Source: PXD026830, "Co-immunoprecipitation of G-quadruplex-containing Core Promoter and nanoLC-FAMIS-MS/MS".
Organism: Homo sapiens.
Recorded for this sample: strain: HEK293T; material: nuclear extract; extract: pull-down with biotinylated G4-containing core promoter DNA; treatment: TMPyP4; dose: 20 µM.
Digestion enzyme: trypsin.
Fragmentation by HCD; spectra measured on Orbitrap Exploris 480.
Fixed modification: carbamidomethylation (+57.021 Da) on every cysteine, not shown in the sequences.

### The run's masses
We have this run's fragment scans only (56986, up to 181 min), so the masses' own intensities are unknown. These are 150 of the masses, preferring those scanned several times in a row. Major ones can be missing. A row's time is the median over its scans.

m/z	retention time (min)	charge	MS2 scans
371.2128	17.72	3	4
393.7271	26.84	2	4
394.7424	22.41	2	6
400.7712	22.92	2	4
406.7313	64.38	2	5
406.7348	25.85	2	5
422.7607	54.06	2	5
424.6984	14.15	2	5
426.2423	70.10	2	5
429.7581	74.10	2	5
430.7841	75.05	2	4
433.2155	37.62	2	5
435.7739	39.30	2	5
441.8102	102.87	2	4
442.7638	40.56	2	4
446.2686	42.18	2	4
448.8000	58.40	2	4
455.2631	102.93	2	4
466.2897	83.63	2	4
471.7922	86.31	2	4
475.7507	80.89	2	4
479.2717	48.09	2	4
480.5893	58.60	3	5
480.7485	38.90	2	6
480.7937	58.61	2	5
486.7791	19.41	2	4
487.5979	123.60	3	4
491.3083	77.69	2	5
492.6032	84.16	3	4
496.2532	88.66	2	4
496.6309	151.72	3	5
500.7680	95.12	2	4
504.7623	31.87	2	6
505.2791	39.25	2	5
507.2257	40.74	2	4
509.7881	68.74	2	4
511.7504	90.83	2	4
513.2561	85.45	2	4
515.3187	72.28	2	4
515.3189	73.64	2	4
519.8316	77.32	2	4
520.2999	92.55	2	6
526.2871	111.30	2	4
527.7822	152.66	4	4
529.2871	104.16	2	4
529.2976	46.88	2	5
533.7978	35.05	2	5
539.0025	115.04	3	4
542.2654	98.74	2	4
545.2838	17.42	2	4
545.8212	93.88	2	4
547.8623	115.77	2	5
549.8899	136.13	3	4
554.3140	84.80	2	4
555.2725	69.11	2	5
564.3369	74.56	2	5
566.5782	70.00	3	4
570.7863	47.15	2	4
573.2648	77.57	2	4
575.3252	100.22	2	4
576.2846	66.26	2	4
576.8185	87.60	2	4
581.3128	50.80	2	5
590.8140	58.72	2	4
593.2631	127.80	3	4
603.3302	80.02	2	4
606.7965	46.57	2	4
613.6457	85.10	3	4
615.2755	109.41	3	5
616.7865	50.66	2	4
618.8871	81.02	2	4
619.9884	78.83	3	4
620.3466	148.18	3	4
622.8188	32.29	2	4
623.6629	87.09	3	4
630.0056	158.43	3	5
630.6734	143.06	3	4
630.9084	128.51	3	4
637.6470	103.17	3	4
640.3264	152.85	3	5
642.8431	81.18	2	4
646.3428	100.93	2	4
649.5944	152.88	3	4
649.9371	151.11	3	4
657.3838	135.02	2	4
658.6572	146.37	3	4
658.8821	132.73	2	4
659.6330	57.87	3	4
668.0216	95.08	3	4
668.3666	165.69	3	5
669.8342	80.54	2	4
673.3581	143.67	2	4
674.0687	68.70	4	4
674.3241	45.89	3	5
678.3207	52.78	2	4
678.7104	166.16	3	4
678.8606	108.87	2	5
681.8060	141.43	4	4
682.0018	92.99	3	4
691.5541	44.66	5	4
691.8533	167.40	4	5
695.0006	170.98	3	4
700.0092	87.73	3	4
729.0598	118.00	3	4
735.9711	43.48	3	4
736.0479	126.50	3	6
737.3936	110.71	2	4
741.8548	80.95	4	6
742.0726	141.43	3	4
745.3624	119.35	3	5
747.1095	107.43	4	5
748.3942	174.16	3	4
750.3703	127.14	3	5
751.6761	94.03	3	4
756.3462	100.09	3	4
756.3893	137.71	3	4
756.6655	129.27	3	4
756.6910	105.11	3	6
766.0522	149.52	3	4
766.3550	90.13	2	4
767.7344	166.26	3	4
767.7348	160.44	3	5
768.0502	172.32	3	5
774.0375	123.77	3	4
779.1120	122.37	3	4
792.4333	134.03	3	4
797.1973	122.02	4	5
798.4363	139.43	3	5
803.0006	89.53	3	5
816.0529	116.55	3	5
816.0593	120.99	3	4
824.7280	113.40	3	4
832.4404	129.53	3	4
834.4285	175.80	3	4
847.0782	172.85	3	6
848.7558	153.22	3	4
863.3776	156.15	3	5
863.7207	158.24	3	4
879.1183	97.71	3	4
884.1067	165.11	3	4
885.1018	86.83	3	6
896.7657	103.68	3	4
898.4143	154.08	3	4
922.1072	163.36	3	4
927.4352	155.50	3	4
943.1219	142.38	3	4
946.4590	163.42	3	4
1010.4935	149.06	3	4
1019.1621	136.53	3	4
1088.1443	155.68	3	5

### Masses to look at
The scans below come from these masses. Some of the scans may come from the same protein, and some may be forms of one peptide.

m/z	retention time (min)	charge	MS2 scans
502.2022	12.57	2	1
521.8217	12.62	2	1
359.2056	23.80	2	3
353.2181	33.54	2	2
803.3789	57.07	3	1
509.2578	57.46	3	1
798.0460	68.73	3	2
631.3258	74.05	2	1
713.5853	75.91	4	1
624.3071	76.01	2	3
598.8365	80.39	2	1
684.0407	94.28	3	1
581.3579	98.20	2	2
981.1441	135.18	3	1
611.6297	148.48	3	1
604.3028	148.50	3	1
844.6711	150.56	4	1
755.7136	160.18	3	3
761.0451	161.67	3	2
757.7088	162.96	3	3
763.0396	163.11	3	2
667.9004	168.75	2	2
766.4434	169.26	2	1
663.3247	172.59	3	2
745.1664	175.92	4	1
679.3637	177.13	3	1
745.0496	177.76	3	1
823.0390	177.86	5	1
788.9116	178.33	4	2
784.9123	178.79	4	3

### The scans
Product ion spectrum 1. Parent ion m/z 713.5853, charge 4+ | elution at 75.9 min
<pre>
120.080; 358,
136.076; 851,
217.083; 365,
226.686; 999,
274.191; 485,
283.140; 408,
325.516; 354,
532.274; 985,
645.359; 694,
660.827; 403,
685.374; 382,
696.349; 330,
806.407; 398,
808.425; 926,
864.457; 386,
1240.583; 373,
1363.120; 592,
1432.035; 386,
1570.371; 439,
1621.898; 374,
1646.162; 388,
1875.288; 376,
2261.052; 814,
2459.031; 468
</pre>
Proposed peptide: KM(ox)YSEDKPLSSESLSESEYIEEVR - 0.60
Protein: Protein FAM133B (FAM133B, Q5BKY9), if the peptide is right
Peaks accounted for:
ion	m/z
immonium Y	136.076
y_2	274.191
y_4	532.274
y_5	645.359
y_6	808.425
y_10	1240.583

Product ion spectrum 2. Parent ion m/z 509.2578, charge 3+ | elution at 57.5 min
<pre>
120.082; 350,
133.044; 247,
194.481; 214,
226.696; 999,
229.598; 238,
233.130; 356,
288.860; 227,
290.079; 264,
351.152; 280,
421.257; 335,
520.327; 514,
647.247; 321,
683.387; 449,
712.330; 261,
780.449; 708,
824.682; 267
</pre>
Proposed peptide: CEDKNVPYVFVR - 0.90
Protein: NHP2-like protein 1 (SNU13, P55769)
Peaks accounted for:
ion	m/z
immonium F	120.082
a_1	133.044
b_2	290.079
y_3	421.257
y_4	520.327
b_5	647.247
y_5	683.387
y_6	780.449

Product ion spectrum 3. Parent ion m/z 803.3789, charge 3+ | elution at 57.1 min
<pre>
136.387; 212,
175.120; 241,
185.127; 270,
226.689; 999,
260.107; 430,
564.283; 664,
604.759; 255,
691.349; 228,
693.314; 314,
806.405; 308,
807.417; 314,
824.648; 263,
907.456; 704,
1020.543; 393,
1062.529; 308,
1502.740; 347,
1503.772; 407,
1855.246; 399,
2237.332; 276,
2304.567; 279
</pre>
Proposed peptide: MQQENM(ox)KPQEQLTLEPYER - 0.90
Protein: rRNA 2'-O-methyltransferase fibrillarin (FBL, P22087)
Peaks accounted for:
ion	m/z
y_1	175.120
b_2	260.107
y_4	564.283
y_5	693.314
y_6	806.405
y_13-17^2	807.417
y_7	907.456
y_8	1020.543
y_12	1502.740

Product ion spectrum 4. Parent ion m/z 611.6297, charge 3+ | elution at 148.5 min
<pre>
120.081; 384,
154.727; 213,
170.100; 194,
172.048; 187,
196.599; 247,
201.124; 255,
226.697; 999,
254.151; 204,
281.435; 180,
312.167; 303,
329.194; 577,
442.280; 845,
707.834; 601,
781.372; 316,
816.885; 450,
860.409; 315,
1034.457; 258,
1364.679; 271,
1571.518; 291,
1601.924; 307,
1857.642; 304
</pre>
Proposed peptide: LSAFFGNCPIFDIPGR + a sodium ion in place of a proton (+21.982 Da) (site open) - 0.40
Protein: Probable ATP-dependent RNA helicase DHX40 (DHX40, Q8IX18), if the peptide is right
Peaks accounted for:
ion	m/z
immonium F	120.081
b_2	201.124
b_3-18	254.151
y_3-17	312.167
y_3	329.194
y_4	442.280
y_12^2	707.834
y_13^2	781.372
y_14^2	816.885
y_15^2	860.409

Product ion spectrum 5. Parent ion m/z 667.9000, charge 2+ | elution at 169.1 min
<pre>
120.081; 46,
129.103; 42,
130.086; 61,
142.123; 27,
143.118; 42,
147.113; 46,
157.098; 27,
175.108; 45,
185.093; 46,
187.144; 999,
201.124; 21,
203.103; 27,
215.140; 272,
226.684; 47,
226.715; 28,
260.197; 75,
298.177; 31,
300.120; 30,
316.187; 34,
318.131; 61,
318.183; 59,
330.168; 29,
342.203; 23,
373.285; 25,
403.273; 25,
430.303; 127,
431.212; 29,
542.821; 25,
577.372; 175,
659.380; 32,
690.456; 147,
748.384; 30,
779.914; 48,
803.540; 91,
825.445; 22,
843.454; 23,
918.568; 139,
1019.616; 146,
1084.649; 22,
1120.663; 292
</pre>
Proposed peptide: TLTTDILFGLLK - 0.99
Protein: Probable ATP-dependent RNA helicase DHX40 (DHX40, Q8IX18)
Peaks accounted for:
ion	m/z
immonium F	120.081
y_1-18	129.103
y_1-17	130.086
y_1	147.113
TT-28 internal	175.108
TT-18 internal	185.093
a_2	187.144
TT internal	203.103
b_2	215.140
y_2	260.197
b_3-18	298.177
TTD-18 internal	300.120
b_3	316.187
TTD internal	318.131
LFG internal	318.183
TDI internal	330.168
DIL internal	342.203
y_3	373.285
y_4	430.303
LTTD internal	431.212
y_5	577.372
y_6	690.456
y_7	803.540
y_8	918.568
y_9	1019.616
y_10	1120.663

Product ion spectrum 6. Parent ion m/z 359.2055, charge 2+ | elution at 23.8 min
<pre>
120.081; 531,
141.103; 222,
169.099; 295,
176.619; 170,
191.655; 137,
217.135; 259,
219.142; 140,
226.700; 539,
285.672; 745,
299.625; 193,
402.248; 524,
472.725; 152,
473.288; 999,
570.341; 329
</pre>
Proposed peptide: FPAVAGR - 0.98
Protein: Probable ATP-dependent RNA helicase DHX40 (DHX40, Q8IX18)
Peaks accounted for:
ion	m/z
immonium F	120.081
PA-28 internal	141.103
PA internal	169.099
a_2	217.135
y_6^2	285.672
y_4	402.248
y_5	473.288
y_6	570.341

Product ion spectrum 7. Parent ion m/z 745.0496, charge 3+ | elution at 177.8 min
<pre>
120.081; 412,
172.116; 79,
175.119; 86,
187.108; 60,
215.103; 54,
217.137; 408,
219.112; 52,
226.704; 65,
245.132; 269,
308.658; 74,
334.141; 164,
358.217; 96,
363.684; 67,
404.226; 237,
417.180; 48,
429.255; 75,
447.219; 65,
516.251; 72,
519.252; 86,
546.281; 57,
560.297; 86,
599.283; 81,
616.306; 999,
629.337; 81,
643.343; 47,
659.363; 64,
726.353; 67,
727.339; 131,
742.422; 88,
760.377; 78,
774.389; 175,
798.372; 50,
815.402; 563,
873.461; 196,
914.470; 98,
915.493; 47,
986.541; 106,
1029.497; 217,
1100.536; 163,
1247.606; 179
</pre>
Proposed peptide: MLIAMVDVIFADVAQPDQTR - 0.99
Protein: rRNA 2'-O-methyltransferase fibrillarin (FBL, P22087)
Peaks accounted for:
ion	m/z
immonium F	120.081
y_1	175.119
VD-28 internal	187.108
VD internal	215.103
a_2	217.137
FA internal	219.112
b_2	245.132
y_5^2	308.658
FAD internal	334.141
b_3	358.217
y_6-18^2	363.684
y_3	404.226
AMVD internal	417.180
b_4	429.255
y_4	519.252
b_5	560.297
y_5-17	599.283
y_5	616.306
b_6	659.363
y_6-18	726.353
y_6-17	727.339
b_7	774.389
y_7-17	798.372
y_7	815.402
b_8	873.461
y_8	914.470
b_9	986.541
y_9	1029.497
y_10	1100.536
y_11	1247.606

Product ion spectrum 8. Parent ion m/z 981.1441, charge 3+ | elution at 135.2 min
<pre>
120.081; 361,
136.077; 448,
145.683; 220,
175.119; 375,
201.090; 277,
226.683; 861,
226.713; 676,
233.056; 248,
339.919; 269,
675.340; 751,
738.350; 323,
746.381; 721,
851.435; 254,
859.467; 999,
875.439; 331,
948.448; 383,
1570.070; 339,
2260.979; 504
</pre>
Proposed peptide: IAEFGGYIVQNPGPDTYCVIAGSENIR selected as M+1 - 0.55
Protein: DNA ligase 4 (LIG4, P49917), if the peptide is right
Peaks accounted for:
ion	m/z
immonium F	120.081
immonium Y	136.077
y_1	175.119
y_6	675.340
b_7	738.350
y_7	746.381
b_8	851.435
y_8	859.467

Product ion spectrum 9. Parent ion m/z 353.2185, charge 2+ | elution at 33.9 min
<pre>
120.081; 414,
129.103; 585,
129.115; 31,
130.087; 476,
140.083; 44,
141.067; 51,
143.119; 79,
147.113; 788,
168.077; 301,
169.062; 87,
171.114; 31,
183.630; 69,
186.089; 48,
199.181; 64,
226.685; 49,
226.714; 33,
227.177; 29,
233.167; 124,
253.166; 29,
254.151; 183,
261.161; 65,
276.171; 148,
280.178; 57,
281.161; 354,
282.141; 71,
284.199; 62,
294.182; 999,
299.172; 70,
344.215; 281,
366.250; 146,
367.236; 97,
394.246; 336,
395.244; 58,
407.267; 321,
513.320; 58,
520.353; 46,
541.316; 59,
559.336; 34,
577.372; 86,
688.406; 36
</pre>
Proposed peptide: AGGILFK - 0.99
Protein: Chromatin assembly factor 1 subunit A (CHAF1A, Q13111)
Peaks accounted for:
ion	m/z
immonium F	120.081
y_1-18	129.103
y_1-17	130.087
GI-28 internal	143.119
y_1	147.113
b_3-18	168.077
GI internal	171.114
b_3	186.089
IL-28 internal	199.181
IL internal	227.177
LF-28 internal	233.167
LF internal	261.161
y_2-18	276.171
b_4-18	281.161
GIL internal	284.199
y_2	294.182
b_4	299.172
p-18^2	344.215
b_5-18	394.246
y_3	407.267
y_4	520.353
b_6-18	541.316
y_5	577.372

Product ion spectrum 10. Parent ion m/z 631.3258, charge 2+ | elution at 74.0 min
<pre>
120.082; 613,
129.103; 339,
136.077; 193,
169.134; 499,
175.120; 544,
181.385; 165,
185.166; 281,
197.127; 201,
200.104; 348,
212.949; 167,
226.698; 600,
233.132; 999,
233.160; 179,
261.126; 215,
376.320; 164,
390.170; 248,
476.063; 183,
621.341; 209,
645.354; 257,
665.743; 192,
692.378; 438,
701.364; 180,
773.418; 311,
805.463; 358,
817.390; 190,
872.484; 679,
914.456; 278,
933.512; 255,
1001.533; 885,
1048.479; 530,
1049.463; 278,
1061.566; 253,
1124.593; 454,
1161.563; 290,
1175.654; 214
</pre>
Proposed peptide: M(ox)IEVQDELLR - 0.99
Protein: Centromere protein U (CENPU, Q71F23)
Peaks accounted for:
ion	m/z
y_1	175.120
b_2-64	197.127
a_2	233.132
b_2	261.126
b_3	390.170
y_5	645.354
y_6	773.418
y_7	872.484
y_8	1001.533

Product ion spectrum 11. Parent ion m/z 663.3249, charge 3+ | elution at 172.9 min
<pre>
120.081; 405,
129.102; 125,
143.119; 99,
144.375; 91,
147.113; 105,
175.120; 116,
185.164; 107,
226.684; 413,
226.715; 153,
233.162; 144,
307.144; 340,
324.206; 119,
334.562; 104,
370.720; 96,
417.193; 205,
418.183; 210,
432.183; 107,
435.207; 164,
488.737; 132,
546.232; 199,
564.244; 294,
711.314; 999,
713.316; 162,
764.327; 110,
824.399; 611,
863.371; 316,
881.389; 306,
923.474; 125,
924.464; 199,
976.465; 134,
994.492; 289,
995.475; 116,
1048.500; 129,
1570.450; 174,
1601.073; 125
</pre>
Proposed peptide: AGGFNDFATLAVIFEQCK - 0.99
Protein: Probable ATP-dependent RNA helicase DHX40 (DHX40, Q8IX18)
Peaks accounted for:
ion	m/z
immonium F	120.081
y_1-18	129.102
y_1	147.113
y_2	307.144
y_3-18	417.193
y_3-17	418.183
y_3	435.207
y_4-18	546.232
y_4	564.244
y_5	711.314
y_6	824.399
b_9-18	863.371
b_9	881.389
y_7	923.474
b_10-18	976.465
y_8	994.492

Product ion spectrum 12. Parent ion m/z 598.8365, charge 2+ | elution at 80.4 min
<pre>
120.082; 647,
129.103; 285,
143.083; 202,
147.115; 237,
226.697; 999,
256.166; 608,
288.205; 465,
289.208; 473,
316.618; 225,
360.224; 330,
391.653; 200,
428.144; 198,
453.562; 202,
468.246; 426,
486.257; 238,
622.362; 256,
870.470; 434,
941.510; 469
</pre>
Proposed peptide: AAIATFYVNVK - 0.99
Protein: Centromere protein U (CENPU, Q71F23)
Peaks accounted for:
ion	m/z
immonium F	120.082
y_1-18	129.103
b_2	143.083
y_1	147.115
b_3	256.166
y_3	360.224
y_5	622.362
y_7	870.470
y_8	941.510

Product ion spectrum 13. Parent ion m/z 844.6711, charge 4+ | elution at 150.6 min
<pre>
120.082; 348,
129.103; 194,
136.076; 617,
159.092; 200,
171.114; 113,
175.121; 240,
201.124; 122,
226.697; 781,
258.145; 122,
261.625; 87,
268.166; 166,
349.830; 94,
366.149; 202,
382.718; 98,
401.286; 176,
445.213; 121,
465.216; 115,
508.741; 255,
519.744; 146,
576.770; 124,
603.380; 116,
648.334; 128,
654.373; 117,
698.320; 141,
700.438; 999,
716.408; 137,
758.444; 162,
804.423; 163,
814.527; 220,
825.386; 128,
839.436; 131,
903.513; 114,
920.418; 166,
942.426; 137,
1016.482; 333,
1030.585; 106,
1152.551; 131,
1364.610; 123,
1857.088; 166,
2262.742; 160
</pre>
Proposed peptide: unidentified
Several fragments fit a peptide of similar m/z: MAYVVDLDDEYADTDIPTTLIR, charge 3, m/z 843.74; its peaks: y_1 175.121, b_3 366.149, y_3 401.286, b_4 465.216, y_5 603.380, y_6 700.438

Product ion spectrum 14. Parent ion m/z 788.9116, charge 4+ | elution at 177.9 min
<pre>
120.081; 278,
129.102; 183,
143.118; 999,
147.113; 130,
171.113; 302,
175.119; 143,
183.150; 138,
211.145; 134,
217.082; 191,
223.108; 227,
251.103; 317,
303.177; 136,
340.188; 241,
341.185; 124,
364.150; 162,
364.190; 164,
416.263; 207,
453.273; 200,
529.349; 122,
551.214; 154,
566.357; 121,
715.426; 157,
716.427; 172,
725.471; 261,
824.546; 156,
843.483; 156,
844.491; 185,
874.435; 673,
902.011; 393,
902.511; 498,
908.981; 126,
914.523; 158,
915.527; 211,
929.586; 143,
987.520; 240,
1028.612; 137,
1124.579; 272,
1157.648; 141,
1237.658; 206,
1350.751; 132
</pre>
Proposed peptide: GISEFIVM(ox)AADAEPLEIILHLPLLCEDK - 0.90
Protein: NHP2-like protein 1 (SNU13, P55769)
Peaks accounted for:
ion	m/z
immonium F	120.081
y_1-18	129.102
a_2	143.118
y_1	147.113
b_2	171.113
PL-28 internal	183.150
PL internal	211.145
SE internal	217.082
EPL internal	340.188
SEF internal	364.150
PLEI internal	453.273
y_4	551.214
PLEII internal	566.357
y_7	874.435
y_15^2	902.011
y_15^2 13C	902.511
y_8	987.520
y_9	1124.579
y_10	1237.658
y_11	1350.751
Looks chimeric with: SYIIAGGLGGFGLELAQWLIQR, charge 3, m/z 788.10; its peaks: y_1 175.119, b_2 251.103, y_2 303.177, b_3 364.190, y_3 416.263, y_4 529.349, y_5 715.426, y_6 843.483, y_7 914.523

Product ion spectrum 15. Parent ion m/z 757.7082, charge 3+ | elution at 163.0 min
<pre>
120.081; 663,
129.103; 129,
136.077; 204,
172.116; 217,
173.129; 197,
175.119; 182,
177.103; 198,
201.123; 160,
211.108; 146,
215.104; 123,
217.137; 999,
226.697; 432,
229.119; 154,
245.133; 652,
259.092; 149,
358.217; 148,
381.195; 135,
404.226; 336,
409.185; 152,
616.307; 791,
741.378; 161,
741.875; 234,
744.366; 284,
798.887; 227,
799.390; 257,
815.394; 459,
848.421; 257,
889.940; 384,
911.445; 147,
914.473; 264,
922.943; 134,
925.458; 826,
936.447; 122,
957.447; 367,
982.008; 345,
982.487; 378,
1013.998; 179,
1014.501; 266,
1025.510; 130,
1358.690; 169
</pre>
Relative to scan 7, this peptide measures about 37.98 Da heavier. Shared peaks include that scan's b_2, b_3, y_1, y_3, y_5, y_7 and y_8. Shifted by that mass: that scan's b_8 to 911.445.
Proposed peptide: MLIAM(ox)VDVIFADVAQPDQTR and a sodium ion in place of a proton (+21.982 Da), position not fixed by the fragments - 0.90
Protein: rRNA 2'-O-methyltransferase fibrillarin (FBL, P22087)
Peaks accounted for:
ion	m/z
immonium F	120.081
y_1	175.119
DV internal	215.104
a_2	217.137
b_2	245.133
b_3	358.217
y_3	404.226
y_5	616.307
y_6	744.366
y_14^2	798.887
y_14^2 13C	799.390
y_7	815.394
y_15^2	848.421
b_8	911.445
y_8	914.473
y_18^2	1013.998
y_18^2 13C	1014.501

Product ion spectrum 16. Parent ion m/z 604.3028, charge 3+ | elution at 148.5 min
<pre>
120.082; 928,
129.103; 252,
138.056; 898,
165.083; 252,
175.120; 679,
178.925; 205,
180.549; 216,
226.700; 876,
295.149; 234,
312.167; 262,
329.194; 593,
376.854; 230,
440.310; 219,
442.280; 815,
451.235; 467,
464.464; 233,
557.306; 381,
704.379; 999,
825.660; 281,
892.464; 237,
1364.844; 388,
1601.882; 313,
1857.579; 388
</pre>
Proposed peptide: LSAFFGNCPIFDIPGR - 0.90
Protein: Probable ATP-dependent RNA helicase DHX40 (DHX40, Q8IX18)
Peaks accounted for:
ion	m/z
immonium F	120.082
y_1	175.120
y_3-17	312.167
y_3	329.194
y_4	442.280
y_5	557.306
y_6	704.379

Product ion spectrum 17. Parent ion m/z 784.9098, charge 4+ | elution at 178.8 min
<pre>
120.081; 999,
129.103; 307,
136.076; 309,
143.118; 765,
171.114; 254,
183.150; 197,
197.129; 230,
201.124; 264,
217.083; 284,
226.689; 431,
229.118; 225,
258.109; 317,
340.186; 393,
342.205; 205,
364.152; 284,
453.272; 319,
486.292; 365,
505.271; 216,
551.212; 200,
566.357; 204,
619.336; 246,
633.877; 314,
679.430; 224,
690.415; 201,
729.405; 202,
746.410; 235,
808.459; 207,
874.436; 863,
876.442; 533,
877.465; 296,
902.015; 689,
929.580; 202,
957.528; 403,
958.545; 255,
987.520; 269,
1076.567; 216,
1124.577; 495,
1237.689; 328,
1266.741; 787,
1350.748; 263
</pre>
Against scan 14, this peptide measures about 16.01 Da lighter. Recurring here: that scan's b_2, y_4, y_7, y_8, y_9, y_11 and y_15^2.
Proposed peptide: GISEFIVMAADAEPLEIILHLPLLCEDK - 0.90
Protein: NHP2-like protein 1 (SNU13, P55769)
Peaks accounted for:
ion	m/z
immonium F	120.081
y_1-18	129.103
a_2	143.118
b_2	171.114
IS internal	201.124
SE internal	217.083
AAD internal	258.109
EPL internal	340.186
SEF internal	364.152
PLEI internal	453.272
y_4	551.212
PLEII internal	566.357
y_10^2	619.336
b_7	746.410
y_7	874.436
y_15^2	902.015
y_16-18^2	957.528
y_8	987.520
y_9	1124.577
y_11	1350.748

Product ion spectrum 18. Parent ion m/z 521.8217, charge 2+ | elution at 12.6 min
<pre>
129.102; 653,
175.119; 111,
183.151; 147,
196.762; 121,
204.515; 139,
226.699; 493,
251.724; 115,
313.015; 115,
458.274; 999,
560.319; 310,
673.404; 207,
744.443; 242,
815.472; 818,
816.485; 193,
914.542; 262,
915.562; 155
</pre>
Proposed peptide: KVAAISVAQR - 0.99
Protein: Probable ATP-dependent RNA helicase DHX40 (DHX40, Q8IX18)
Peaks accounted for:
ion	m/z
y_1	175.119
y_5	560.319
y_6	673.404
y_7	744.443
y_8	815.472
y_9	914.542

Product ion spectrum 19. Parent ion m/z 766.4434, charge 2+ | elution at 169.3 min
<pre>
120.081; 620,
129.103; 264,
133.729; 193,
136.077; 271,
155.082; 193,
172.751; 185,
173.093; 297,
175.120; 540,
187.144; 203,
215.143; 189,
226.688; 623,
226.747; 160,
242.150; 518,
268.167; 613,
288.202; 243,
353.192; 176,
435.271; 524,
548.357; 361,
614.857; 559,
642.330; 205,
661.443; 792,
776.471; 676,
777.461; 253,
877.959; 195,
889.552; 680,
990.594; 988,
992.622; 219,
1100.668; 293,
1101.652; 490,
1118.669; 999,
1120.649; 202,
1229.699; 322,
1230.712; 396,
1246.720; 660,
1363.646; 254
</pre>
Proposed peptide: ATIQQTLDILFLR - 0.99
Protein: WD repeat-containing protein 25 (WDR25, Q64LD2)
Peaks accounted for:
ion	m/z
immonium F	120.081
b_2-18	155.082
b_2	173.093
y_1	175.120
IQ internal	242.150
b_3-18	268.167
y_2	288.202
y_3	435.271
y_4	548.357
y_10-18^2	614.857
y_5	661.443
y_6	776.471
y_7	889.552
y_8	990.594
y_9	1118.669
y_10-17	1229.699
y_10-17 13C	1230.712
y_10	1246.720

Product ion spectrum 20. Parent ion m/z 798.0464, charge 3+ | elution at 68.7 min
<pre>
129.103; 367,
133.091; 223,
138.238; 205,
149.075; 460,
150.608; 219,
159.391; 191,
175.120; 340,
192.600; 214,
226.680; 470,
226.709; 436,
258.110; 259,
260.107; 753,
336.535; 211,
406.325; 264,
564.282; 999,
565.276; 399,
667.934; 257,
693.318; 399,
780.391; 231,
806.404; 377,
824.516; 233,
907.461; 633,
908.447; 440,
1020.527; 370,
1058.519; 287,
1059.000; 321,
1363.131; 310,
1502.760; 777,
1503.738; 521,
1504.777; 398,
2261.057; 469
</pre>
Compared with scan 3, this peptide measures about 16.00 Da lighter. Shared peaks include scan 3's b_2, y_1, y_4, y_5, y_6, y_7, y_8 and y_12.
Proposed peptide: MQQENMKPQEQLTLEPYER - 0.99
Protein: rRNA 2'-O-methyltransferase fibrillarin (FBL, P22087)
Peaks accounted for:
ion	m/z
y_1	175.120
QE internal	258.110
b_2	260.107
y_4	564.282
y_5	693.318
y_6	806.404
y_7	907.461
y_8	1020.527
y_17-17^2	1058.519
y_12	1502.760
y_18	2261.057

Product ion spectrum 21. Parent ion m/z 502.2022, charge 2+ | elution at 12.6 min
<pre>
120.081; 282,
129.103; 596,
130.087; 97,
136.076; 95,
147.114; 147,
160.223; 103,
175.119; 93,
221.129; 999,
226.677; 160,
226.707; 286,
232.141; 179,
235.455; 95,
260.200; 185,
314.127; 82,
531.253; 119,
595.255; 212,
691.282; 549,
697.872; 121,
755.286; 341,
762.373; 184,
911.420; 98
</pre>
Proposed peptide: TFCTM(ox)DGR - 0.99
Protein: Probable ATP-dependent RNA helicase DHX40 (DHX40, Q8IX18)
Peaks accounted for:
ion	m/z
immonium F	120.081
y_1	175.119
a_2	221.129
y_2	232.141
y_5-64	531.253
y_5	595.255
y_6-64	691.282
y_6	755.286

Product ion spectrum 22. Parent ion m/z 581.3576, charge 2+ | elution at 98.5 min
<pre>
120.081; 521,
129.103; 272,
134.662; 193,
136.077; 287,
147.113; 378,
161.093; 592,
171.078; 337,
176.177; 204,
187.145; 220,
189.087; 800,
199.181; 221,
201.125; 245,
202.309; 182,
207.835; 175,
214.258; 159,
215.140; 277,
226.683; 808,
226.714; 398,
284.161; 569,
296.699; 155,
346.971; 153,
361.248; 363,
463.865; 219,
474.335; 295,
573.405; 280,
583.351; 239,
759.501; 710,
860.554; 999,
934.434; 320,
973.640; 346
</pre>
Proposed peptide: TSLTSVVLTLK - 0.99
Protein: Probable ATP-dependent RNA helicase DHX40 (DHX40, Q8IX18)
Peaks accounted for:
ion	m/z
y_1-18	129.103
y_1	147.113
a_2	161.093
b_2-18	171.078
LT-28 internal	187.145
b_2	189.087
SL internal	201.125
LT internal	215.140
b_3-18	284.161
y_3	361.248
y_4	474.335
y_5	573.405
y_7	759.501
y_8	860.554
y_9	973.640

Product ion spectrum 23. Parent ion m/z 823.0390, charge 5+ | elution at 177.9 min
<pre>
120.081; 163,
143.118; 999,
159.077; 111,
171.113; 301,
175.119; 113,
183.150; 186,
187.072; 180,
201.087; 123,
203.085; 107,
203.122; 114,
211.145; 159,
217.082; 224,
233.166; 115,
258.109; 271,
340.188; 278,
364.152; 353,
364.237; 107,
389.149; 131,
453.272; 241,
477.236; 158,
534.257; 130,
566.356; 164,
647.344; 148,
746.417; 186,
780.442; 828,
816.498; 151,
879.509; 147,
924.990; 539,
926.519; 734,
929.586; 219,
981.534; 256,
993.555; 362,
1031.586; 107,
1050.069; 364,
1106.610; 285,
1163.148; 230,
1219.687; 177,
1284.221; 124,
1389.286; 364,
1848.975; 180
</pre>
Relative to scan 17, the neutral mass is about 974.55 Da heavier. Shared peaks include scan 17's b_2 and b_7. Shifted by that mass, divided by the ion's charge: that scan's y_7 to 1848.975 (y_15 here), y_10^2 to 1106.610 (y_18^2 here), y_15^2 to 1389.286 (y_23^2 here).
Proposed peptide: GISEFIVMAADAEPLEIILHLPLLCEDKNVPYVFVR - 0.90
Protein: NHP2-like protein 1 (SNU13, P55769)
Peaks accounted for:
ion	m/z
immonium F	120.081
a_2	143.118
AD-28 internal	159.077
b_2	171.113
y_1	175.119
PL-28 internal	183.150
AD internal	187.072
AE internal	201.087
MA internal	203.085
PL internal	211.145
SE internal	217.082
AAD internal	258.109
EPL internal	340.188
SEF internal	364.152
ILH internal	364.237
MAAD internal	389.149
PLEI internal	453.272
ISEF internal	477.236
b_5	534.257
PLEII internal	566.356
b_6	647.344
b_7	746.417
y_6	780.442
y_7	879.509
y_15^2	924.990
y_23^3	926.519
y_16^2	981.534
y_8	993.555
y_17^2	1050.069
y_18^2	1106.610
y_19^2	1163.148
y_20^2	1219.687
y_21^2	1284.221
y_23^2	1389.286
y_15	1848.975

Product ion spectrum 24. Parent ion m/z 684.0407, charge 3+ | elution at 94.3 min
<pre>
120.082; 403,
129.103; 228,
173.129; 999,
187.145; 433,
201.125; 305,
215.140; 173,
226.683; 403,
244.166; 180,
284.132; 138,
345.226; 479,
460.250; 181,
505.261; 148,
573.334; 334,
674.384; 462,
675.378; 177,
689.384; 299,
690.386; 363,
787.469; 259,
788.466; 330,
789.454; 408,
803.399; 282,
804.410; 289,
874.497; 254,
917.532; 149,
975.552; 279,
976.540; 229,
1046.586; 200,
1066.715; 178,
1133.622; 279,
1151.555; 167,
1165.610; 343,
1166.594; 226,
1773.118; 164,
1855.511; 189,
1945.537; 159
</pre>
Proposed peptide: KCVISTNISATSLTIDGIR selected as M+1 - 0.99
Protein: Probable ATP-dependent RNA helicase DHX40 (DHX40, Q8IX18)
Peaks accounted for:
ion	m/z
y_3	345.226
y_4	460.250
y_5	573.334
y_6	674.384
y_7	787.469
y_7 13C	788.466
b_7	803.399
b_7 13C	804.410
y_8	874.497
y_9	975.552
y_10	1046.586
y_11	1133.622

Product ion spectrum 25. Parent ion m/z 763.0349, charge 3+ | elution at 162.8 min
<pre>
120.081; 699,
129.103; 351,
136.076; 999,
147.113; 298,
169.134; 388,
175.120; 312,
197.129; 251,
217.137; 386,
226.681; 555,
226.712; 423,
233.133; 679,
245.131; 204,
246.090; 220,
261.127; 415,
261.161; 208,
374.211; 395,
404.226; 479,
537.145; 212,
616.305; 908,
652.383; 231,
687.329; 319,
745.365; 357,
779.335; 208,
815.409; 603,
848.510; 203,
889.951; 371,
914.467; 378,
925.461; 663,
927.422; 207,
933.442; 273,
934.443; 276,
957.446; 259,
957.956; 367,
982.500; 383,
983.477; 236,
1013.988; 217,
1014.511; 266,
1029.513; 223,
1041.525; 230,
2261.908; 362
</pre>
Proposed peptide: M(ox)LIAMVDVIFADVAQPDQTR + a potassium ion in place of a proton (+37.956 Da) (site open) - 0.40
Protein: rRNA 2'-O-methyltransferase fibrillarin (FBL, P22087), if the peptide is right
Peaks accounted for:
ion	m/z
immonium F	120.081
y_1	175.120
b_2-64	197.129
a_2	233.133
b_2	261.127
b_3	374.211
y_3	404.226
y_5	616.305
y_7	815.409
y_8	914.467
b_8	927.422
y_17^2	957.446
y_17^2 13C	957.956
y_18^2	1013.988
y_9	1029.513

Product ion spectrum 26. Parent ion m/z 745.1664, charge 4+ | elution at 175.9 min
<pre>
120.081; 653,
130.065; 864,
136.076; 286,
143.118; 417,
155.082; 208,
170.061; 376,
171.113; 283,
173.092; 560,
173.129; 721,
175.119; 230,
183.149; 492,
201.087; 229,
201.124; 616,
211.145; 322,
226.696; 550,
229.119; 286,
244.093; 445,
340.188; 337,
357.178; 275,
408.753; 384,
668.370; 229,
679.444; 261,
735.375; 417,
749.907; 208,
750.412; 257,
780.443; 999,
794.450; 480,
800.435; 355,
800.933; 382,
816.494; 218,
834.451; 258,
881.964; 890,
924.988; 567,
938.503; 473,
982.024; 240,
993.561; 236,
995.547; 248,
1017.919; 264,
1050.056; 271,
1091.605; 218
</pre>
Compared with scan 23, this peptide measures about 1133.52 Da lighter. Shared peaks include that scan's y_1, y_6, y_8 and y_15^2.
Proposed peptide: AEPLEIILHLPLLCEDKNVPYVFVR - 0.85
Protein: NHP2-like protein 1 (SNU13, P55769)
Peaks accounted for:
ion	m/z
immonium F	120.081
immonium Y	136.076
a_2	173.092
y_1	175.119
b_2	201.087
EPL internal	340.188
PLEIIL internal	679.444
y_6	780.443
y_15^2	924.988
y_8	993.561
b_18^2	1050.056

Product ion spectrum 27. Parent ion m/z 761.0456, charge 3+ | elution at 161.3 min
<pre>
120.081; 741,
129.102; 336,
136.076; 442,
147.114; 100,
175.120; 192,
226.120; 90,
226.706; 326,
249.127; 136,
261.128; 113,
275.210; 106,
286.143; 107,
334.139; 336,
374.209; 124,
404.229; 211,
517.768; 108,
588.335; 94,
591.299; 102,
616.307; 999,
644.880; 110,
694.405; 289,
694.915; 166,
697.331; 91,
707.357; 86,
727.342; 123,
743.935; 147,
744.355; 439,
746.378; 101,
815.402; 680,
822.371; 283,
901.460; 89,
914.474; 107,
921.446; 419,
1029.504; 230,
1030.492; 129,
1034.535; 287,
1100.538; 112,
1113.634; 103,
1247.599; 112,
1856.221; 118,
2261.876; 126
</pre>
Relative to scan 15, the neutral mass is about 10.01 Da heavier. Shared peaks include scan 15's y_1, y_3, y_5, y_6, y_7 and y_8. Shifted by that mass: that scan's b_8 to 921.446.
Proposed peptide: M(ox)LIAM(diox)VDVIFADVAQPDQTR - 0.85
Protein: rRNA 2'-O-methyltransferase fibrillarin (FBL, P22087)
Peaks accounted for:
ion	m/z
immonium F	120.081
y_1	175.120
QP internal	226.120
b_2	261.128
ADV internal	286.143
FAD internal	334.139
b_3	374.209
y_3	404.229
y_5	616.307
b_6	707.357
y_6-17	727.342
y_6	744.355
y_7	815.402
b_7	822.371
y_8	914.474
b_8	921.446
y_9	1029.504
b_9	1034.535
y_10	1100.538
y_11	1247.599

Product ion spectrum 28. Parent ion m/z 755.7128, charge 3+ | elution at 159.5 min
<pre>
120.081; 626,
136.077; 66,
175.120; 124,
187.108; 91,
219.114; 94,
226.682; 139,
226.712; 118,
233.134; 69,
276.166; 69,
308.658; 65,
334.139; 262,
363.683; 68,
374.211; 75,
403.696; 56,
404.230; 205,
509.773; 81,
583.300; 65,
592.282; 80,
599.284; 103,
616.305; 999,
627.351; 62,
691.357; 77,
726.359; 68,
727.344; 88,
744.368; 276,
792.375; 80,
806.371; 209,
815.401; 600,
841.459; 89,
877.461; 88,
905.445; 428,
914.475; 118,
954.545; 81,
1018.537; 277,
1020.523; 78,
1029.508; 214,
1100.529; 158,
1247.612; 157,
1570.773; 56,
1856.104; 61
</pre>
Relative to scan 15, this peptide measures about 5.99 Da lighter. The peaks in common include that scan's y_1, y_3, y_5, y_6, y_7 and y_8. Moved by the same mass: scan 15's b_8 to 905.445.
Proposed peptide: M(ox)LIAM(ox)VDVIFADVAQPDQTR - 0.99
Protein: rRNA 2'-O-methyltransferase fibrillarin (FBL, P22087)
Peaks accounted for:
ion	m/z
immonium F	120.081
y_1	175.120
FA internal	219.114
a_2	233.134
y_2	276.166
y_5^2	308.658
FAD internal	334.139
y_6-18^2	363.683
b_3	374.211
y_3	404.230
b_5	592.282
y_5-17	599.284
y_5	616.305
b_6	691.357
y_6-18	726.359
y_6-17	727.344
y_6	744.368
b_7	806.371
y_7	815.401
b_8-64	841.459
a_8	877.461
b_8	905.445
y_8	914.475
b_9	1018.537
y_9	1029.508
y_10	1100.529
y_11	1247.612

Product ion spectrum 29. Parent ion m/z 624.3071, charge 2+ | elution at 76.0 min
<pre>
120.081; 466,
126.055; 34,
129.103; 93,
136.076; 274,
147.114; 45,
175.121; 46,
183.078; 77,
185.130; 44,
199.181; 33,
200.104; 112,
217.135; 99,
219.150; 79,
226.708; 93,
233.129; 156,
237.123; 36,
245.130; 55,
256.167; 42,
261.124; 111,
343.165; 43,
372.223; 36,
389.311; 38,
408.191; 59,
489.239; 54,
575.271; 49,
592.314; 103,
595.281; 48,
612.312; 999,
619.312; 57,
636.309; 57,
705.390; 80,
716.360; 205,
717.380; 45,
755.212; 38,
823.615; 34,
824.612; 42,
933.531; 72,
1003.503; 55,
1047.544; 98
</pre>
Proposed peptide: FPYLDPPNER - 0.90
Protein: Probable ATP-dependent RNA helicase DHX40 (DHX40, Q8IX18)
Peaks accounted for:
ion	m/z
immonium F	120.081
immonium Y	136.076
y_1	175.121
a_2	217.135
PY-28 internal	233.129
b_2	245.130
PY internal	261.124
b_3	408.191
PYLD internal	489.239
y_5-17	595.281
y_5	612.312
b_5	636.309
y_8	1003.503

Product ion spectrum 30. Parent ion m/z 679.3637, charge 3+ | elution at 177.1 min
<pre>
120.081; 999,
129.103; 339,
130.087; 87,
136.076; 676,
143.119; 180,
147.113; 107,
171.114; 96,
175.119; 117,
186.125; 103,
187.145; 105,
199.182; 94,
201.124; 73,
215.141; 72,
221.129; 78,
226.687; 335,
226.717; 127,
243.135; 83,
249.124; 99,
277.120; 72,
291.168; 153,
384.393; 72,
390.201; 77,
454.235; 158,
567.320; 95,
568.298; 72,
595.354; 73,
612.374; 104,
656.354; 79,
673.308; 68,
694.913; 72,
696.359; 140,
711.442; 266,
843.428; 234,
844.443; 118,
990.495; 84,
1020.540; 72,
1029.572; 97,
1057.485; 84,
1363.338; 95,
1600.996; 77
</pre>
Proposed peptide: KLELQVYATFFEIYSGK - 0.99
Protein: Kinesin-like protein KIF2A (KIF2A, O00139)
Peaks accounted for:
ion	m/z
immonium F	120.081
y_1-18	129.103
y_1-17	130.087
immonium Y	136.076
y_1	147.113
y_2-18	186.125
LE-28 internal	215.141
TF-28 internal	221.129
LE internal	243.135
TF internal	249.124
FE internal	277.120
y_3	291.168
FEI internal	390.201
y_4	454.235
y_5	567.320
b_5-17	595.354
b_5	612.374
y_6	696.359
b_6	711.442
y_7	843.428
y_8	990.495
b_9-17	1029.572

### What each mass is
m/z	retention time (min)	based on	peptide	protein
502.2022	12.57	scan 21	TFCTM(ox)DGR	DHX40
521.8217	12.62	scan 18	KVAAISVAQR	DHX40
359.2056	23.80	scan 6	FPAVAGR	DHX40
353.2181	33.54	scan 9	AGGILFK	CHAF1A
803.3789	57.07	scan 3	MQQENM(ox)KPQEQLTLEPYER	FBL
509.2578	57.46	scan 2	CEDKNVPYVFVR	SNU13
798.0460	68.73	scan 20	MQQENMKPQEQLTLEPYER	FBL
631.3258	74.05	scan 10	M(ox)IEVQDELLR	CENPU
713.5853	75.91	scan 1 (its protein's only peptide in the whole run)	KM(ox)YSEDKPLSSESLSESEYIEEVR (uncertain)	FAM133B, if the peptide is right (rests on one peptide)
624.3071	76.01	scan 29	FPYLDPPNER	DHX40
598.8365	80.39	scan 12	AAIATFYVNVK	CENPU
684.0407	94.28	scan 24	KCVISTNISATSLTIDGIR selected as M+1	DHX40
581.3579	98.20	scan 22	TSLTSVVLTLK	DHX40
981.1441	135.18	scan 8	IAEFGGYIVQNPGPDTYCVIAGSENIR selected as M+1 (uncertain)	LIG4, if the peptide is right
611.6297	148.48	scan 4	LSAFFGNCPIFDIPGR plus a sodium ion in place of a proton (+21.982 Da), site not determined (only a guess)	DHX40, if the peptide is right
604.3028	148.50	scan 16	LSAFFGNCPIFDIPGR	DHX40
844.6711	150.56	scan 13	no label	-
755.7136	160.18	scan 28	M(ox)LIAM(ox)VDVIFADVAQPDQTR	FBL
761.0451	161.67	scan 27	M(ox)LIAM(diox)VDVIFADVAQPDQTR	FBL
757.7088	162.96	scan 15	MLIAM(ox)VDVIFADVAQPDQTR with a sodium ion in place of a proton (+21.982 Da) (unlocalised)	FBL
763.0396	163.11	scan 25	M(ox)LIAMVDVIFADVAQPDQTR + a potassium ion in place of a proton (+37.956 Da) (site open) (only a guess)	FBL, if the peptide is right
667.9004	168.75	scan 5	TLTTDILFGLLK	DHX40
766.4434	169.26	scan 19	ATIQQTLDILFLR	WDR25
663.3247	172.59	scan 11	AGGFNDFATLAVIFEQCK	DHX40
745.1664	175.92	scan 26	AEPLEIILHLPLLCEDKNVPYVFVR	SNU13
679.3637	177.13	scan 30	KLELQVYATFFEIYSGK	KIF2A
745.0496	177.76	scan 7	MLIAMVDVIFADVAQPDQTR	FBL
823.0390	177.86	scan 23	GISEFIVMAADAEPLEIILHLPLLCEDKNVPYVFVR	SNU13
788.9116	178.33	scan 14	GISEFIVM(ox)AADAEPLEIILHLPLLCEDK	SNU13
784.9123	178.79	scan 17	GISEFIVMAADAEPLEIILHLPLLCEDK	SNU13

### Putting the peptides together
- Scans 2, 14, 17, 23 and 26: 4 peptides of NHP2-like protein 1 (SNU13, P55769). These scans cover residues 49-84 of its 128 residues.
- Scans 3, 7, 15, 20, 27 and 28: 2 peptides of rRNA 2'-O-methyltransferase fibrillarin (FBL, P22087). These scans cover residues 225-244 and 286-304 of its 321 residues. Scan 25 may belong here too.
- Scans 5, 6, 11, 16, 18, 21, 22, 24 and 29: 9 peptides of Probable ATP-dependent RNA helicase DHX40 (DHX40, Q8IX18). These scans cover residues 4-10, 108-117, 179-190, 218-233, 340-358, 429-439, 449-458, 547-564 and 639-646 of its 779 residues. Scan 4 may belong here too.
- Scans 10 and 12: 2 peptides of Centromere protein U (CENPU, Q71F23). These scans cover residues 276-286 and 320-329 of its 418 residues.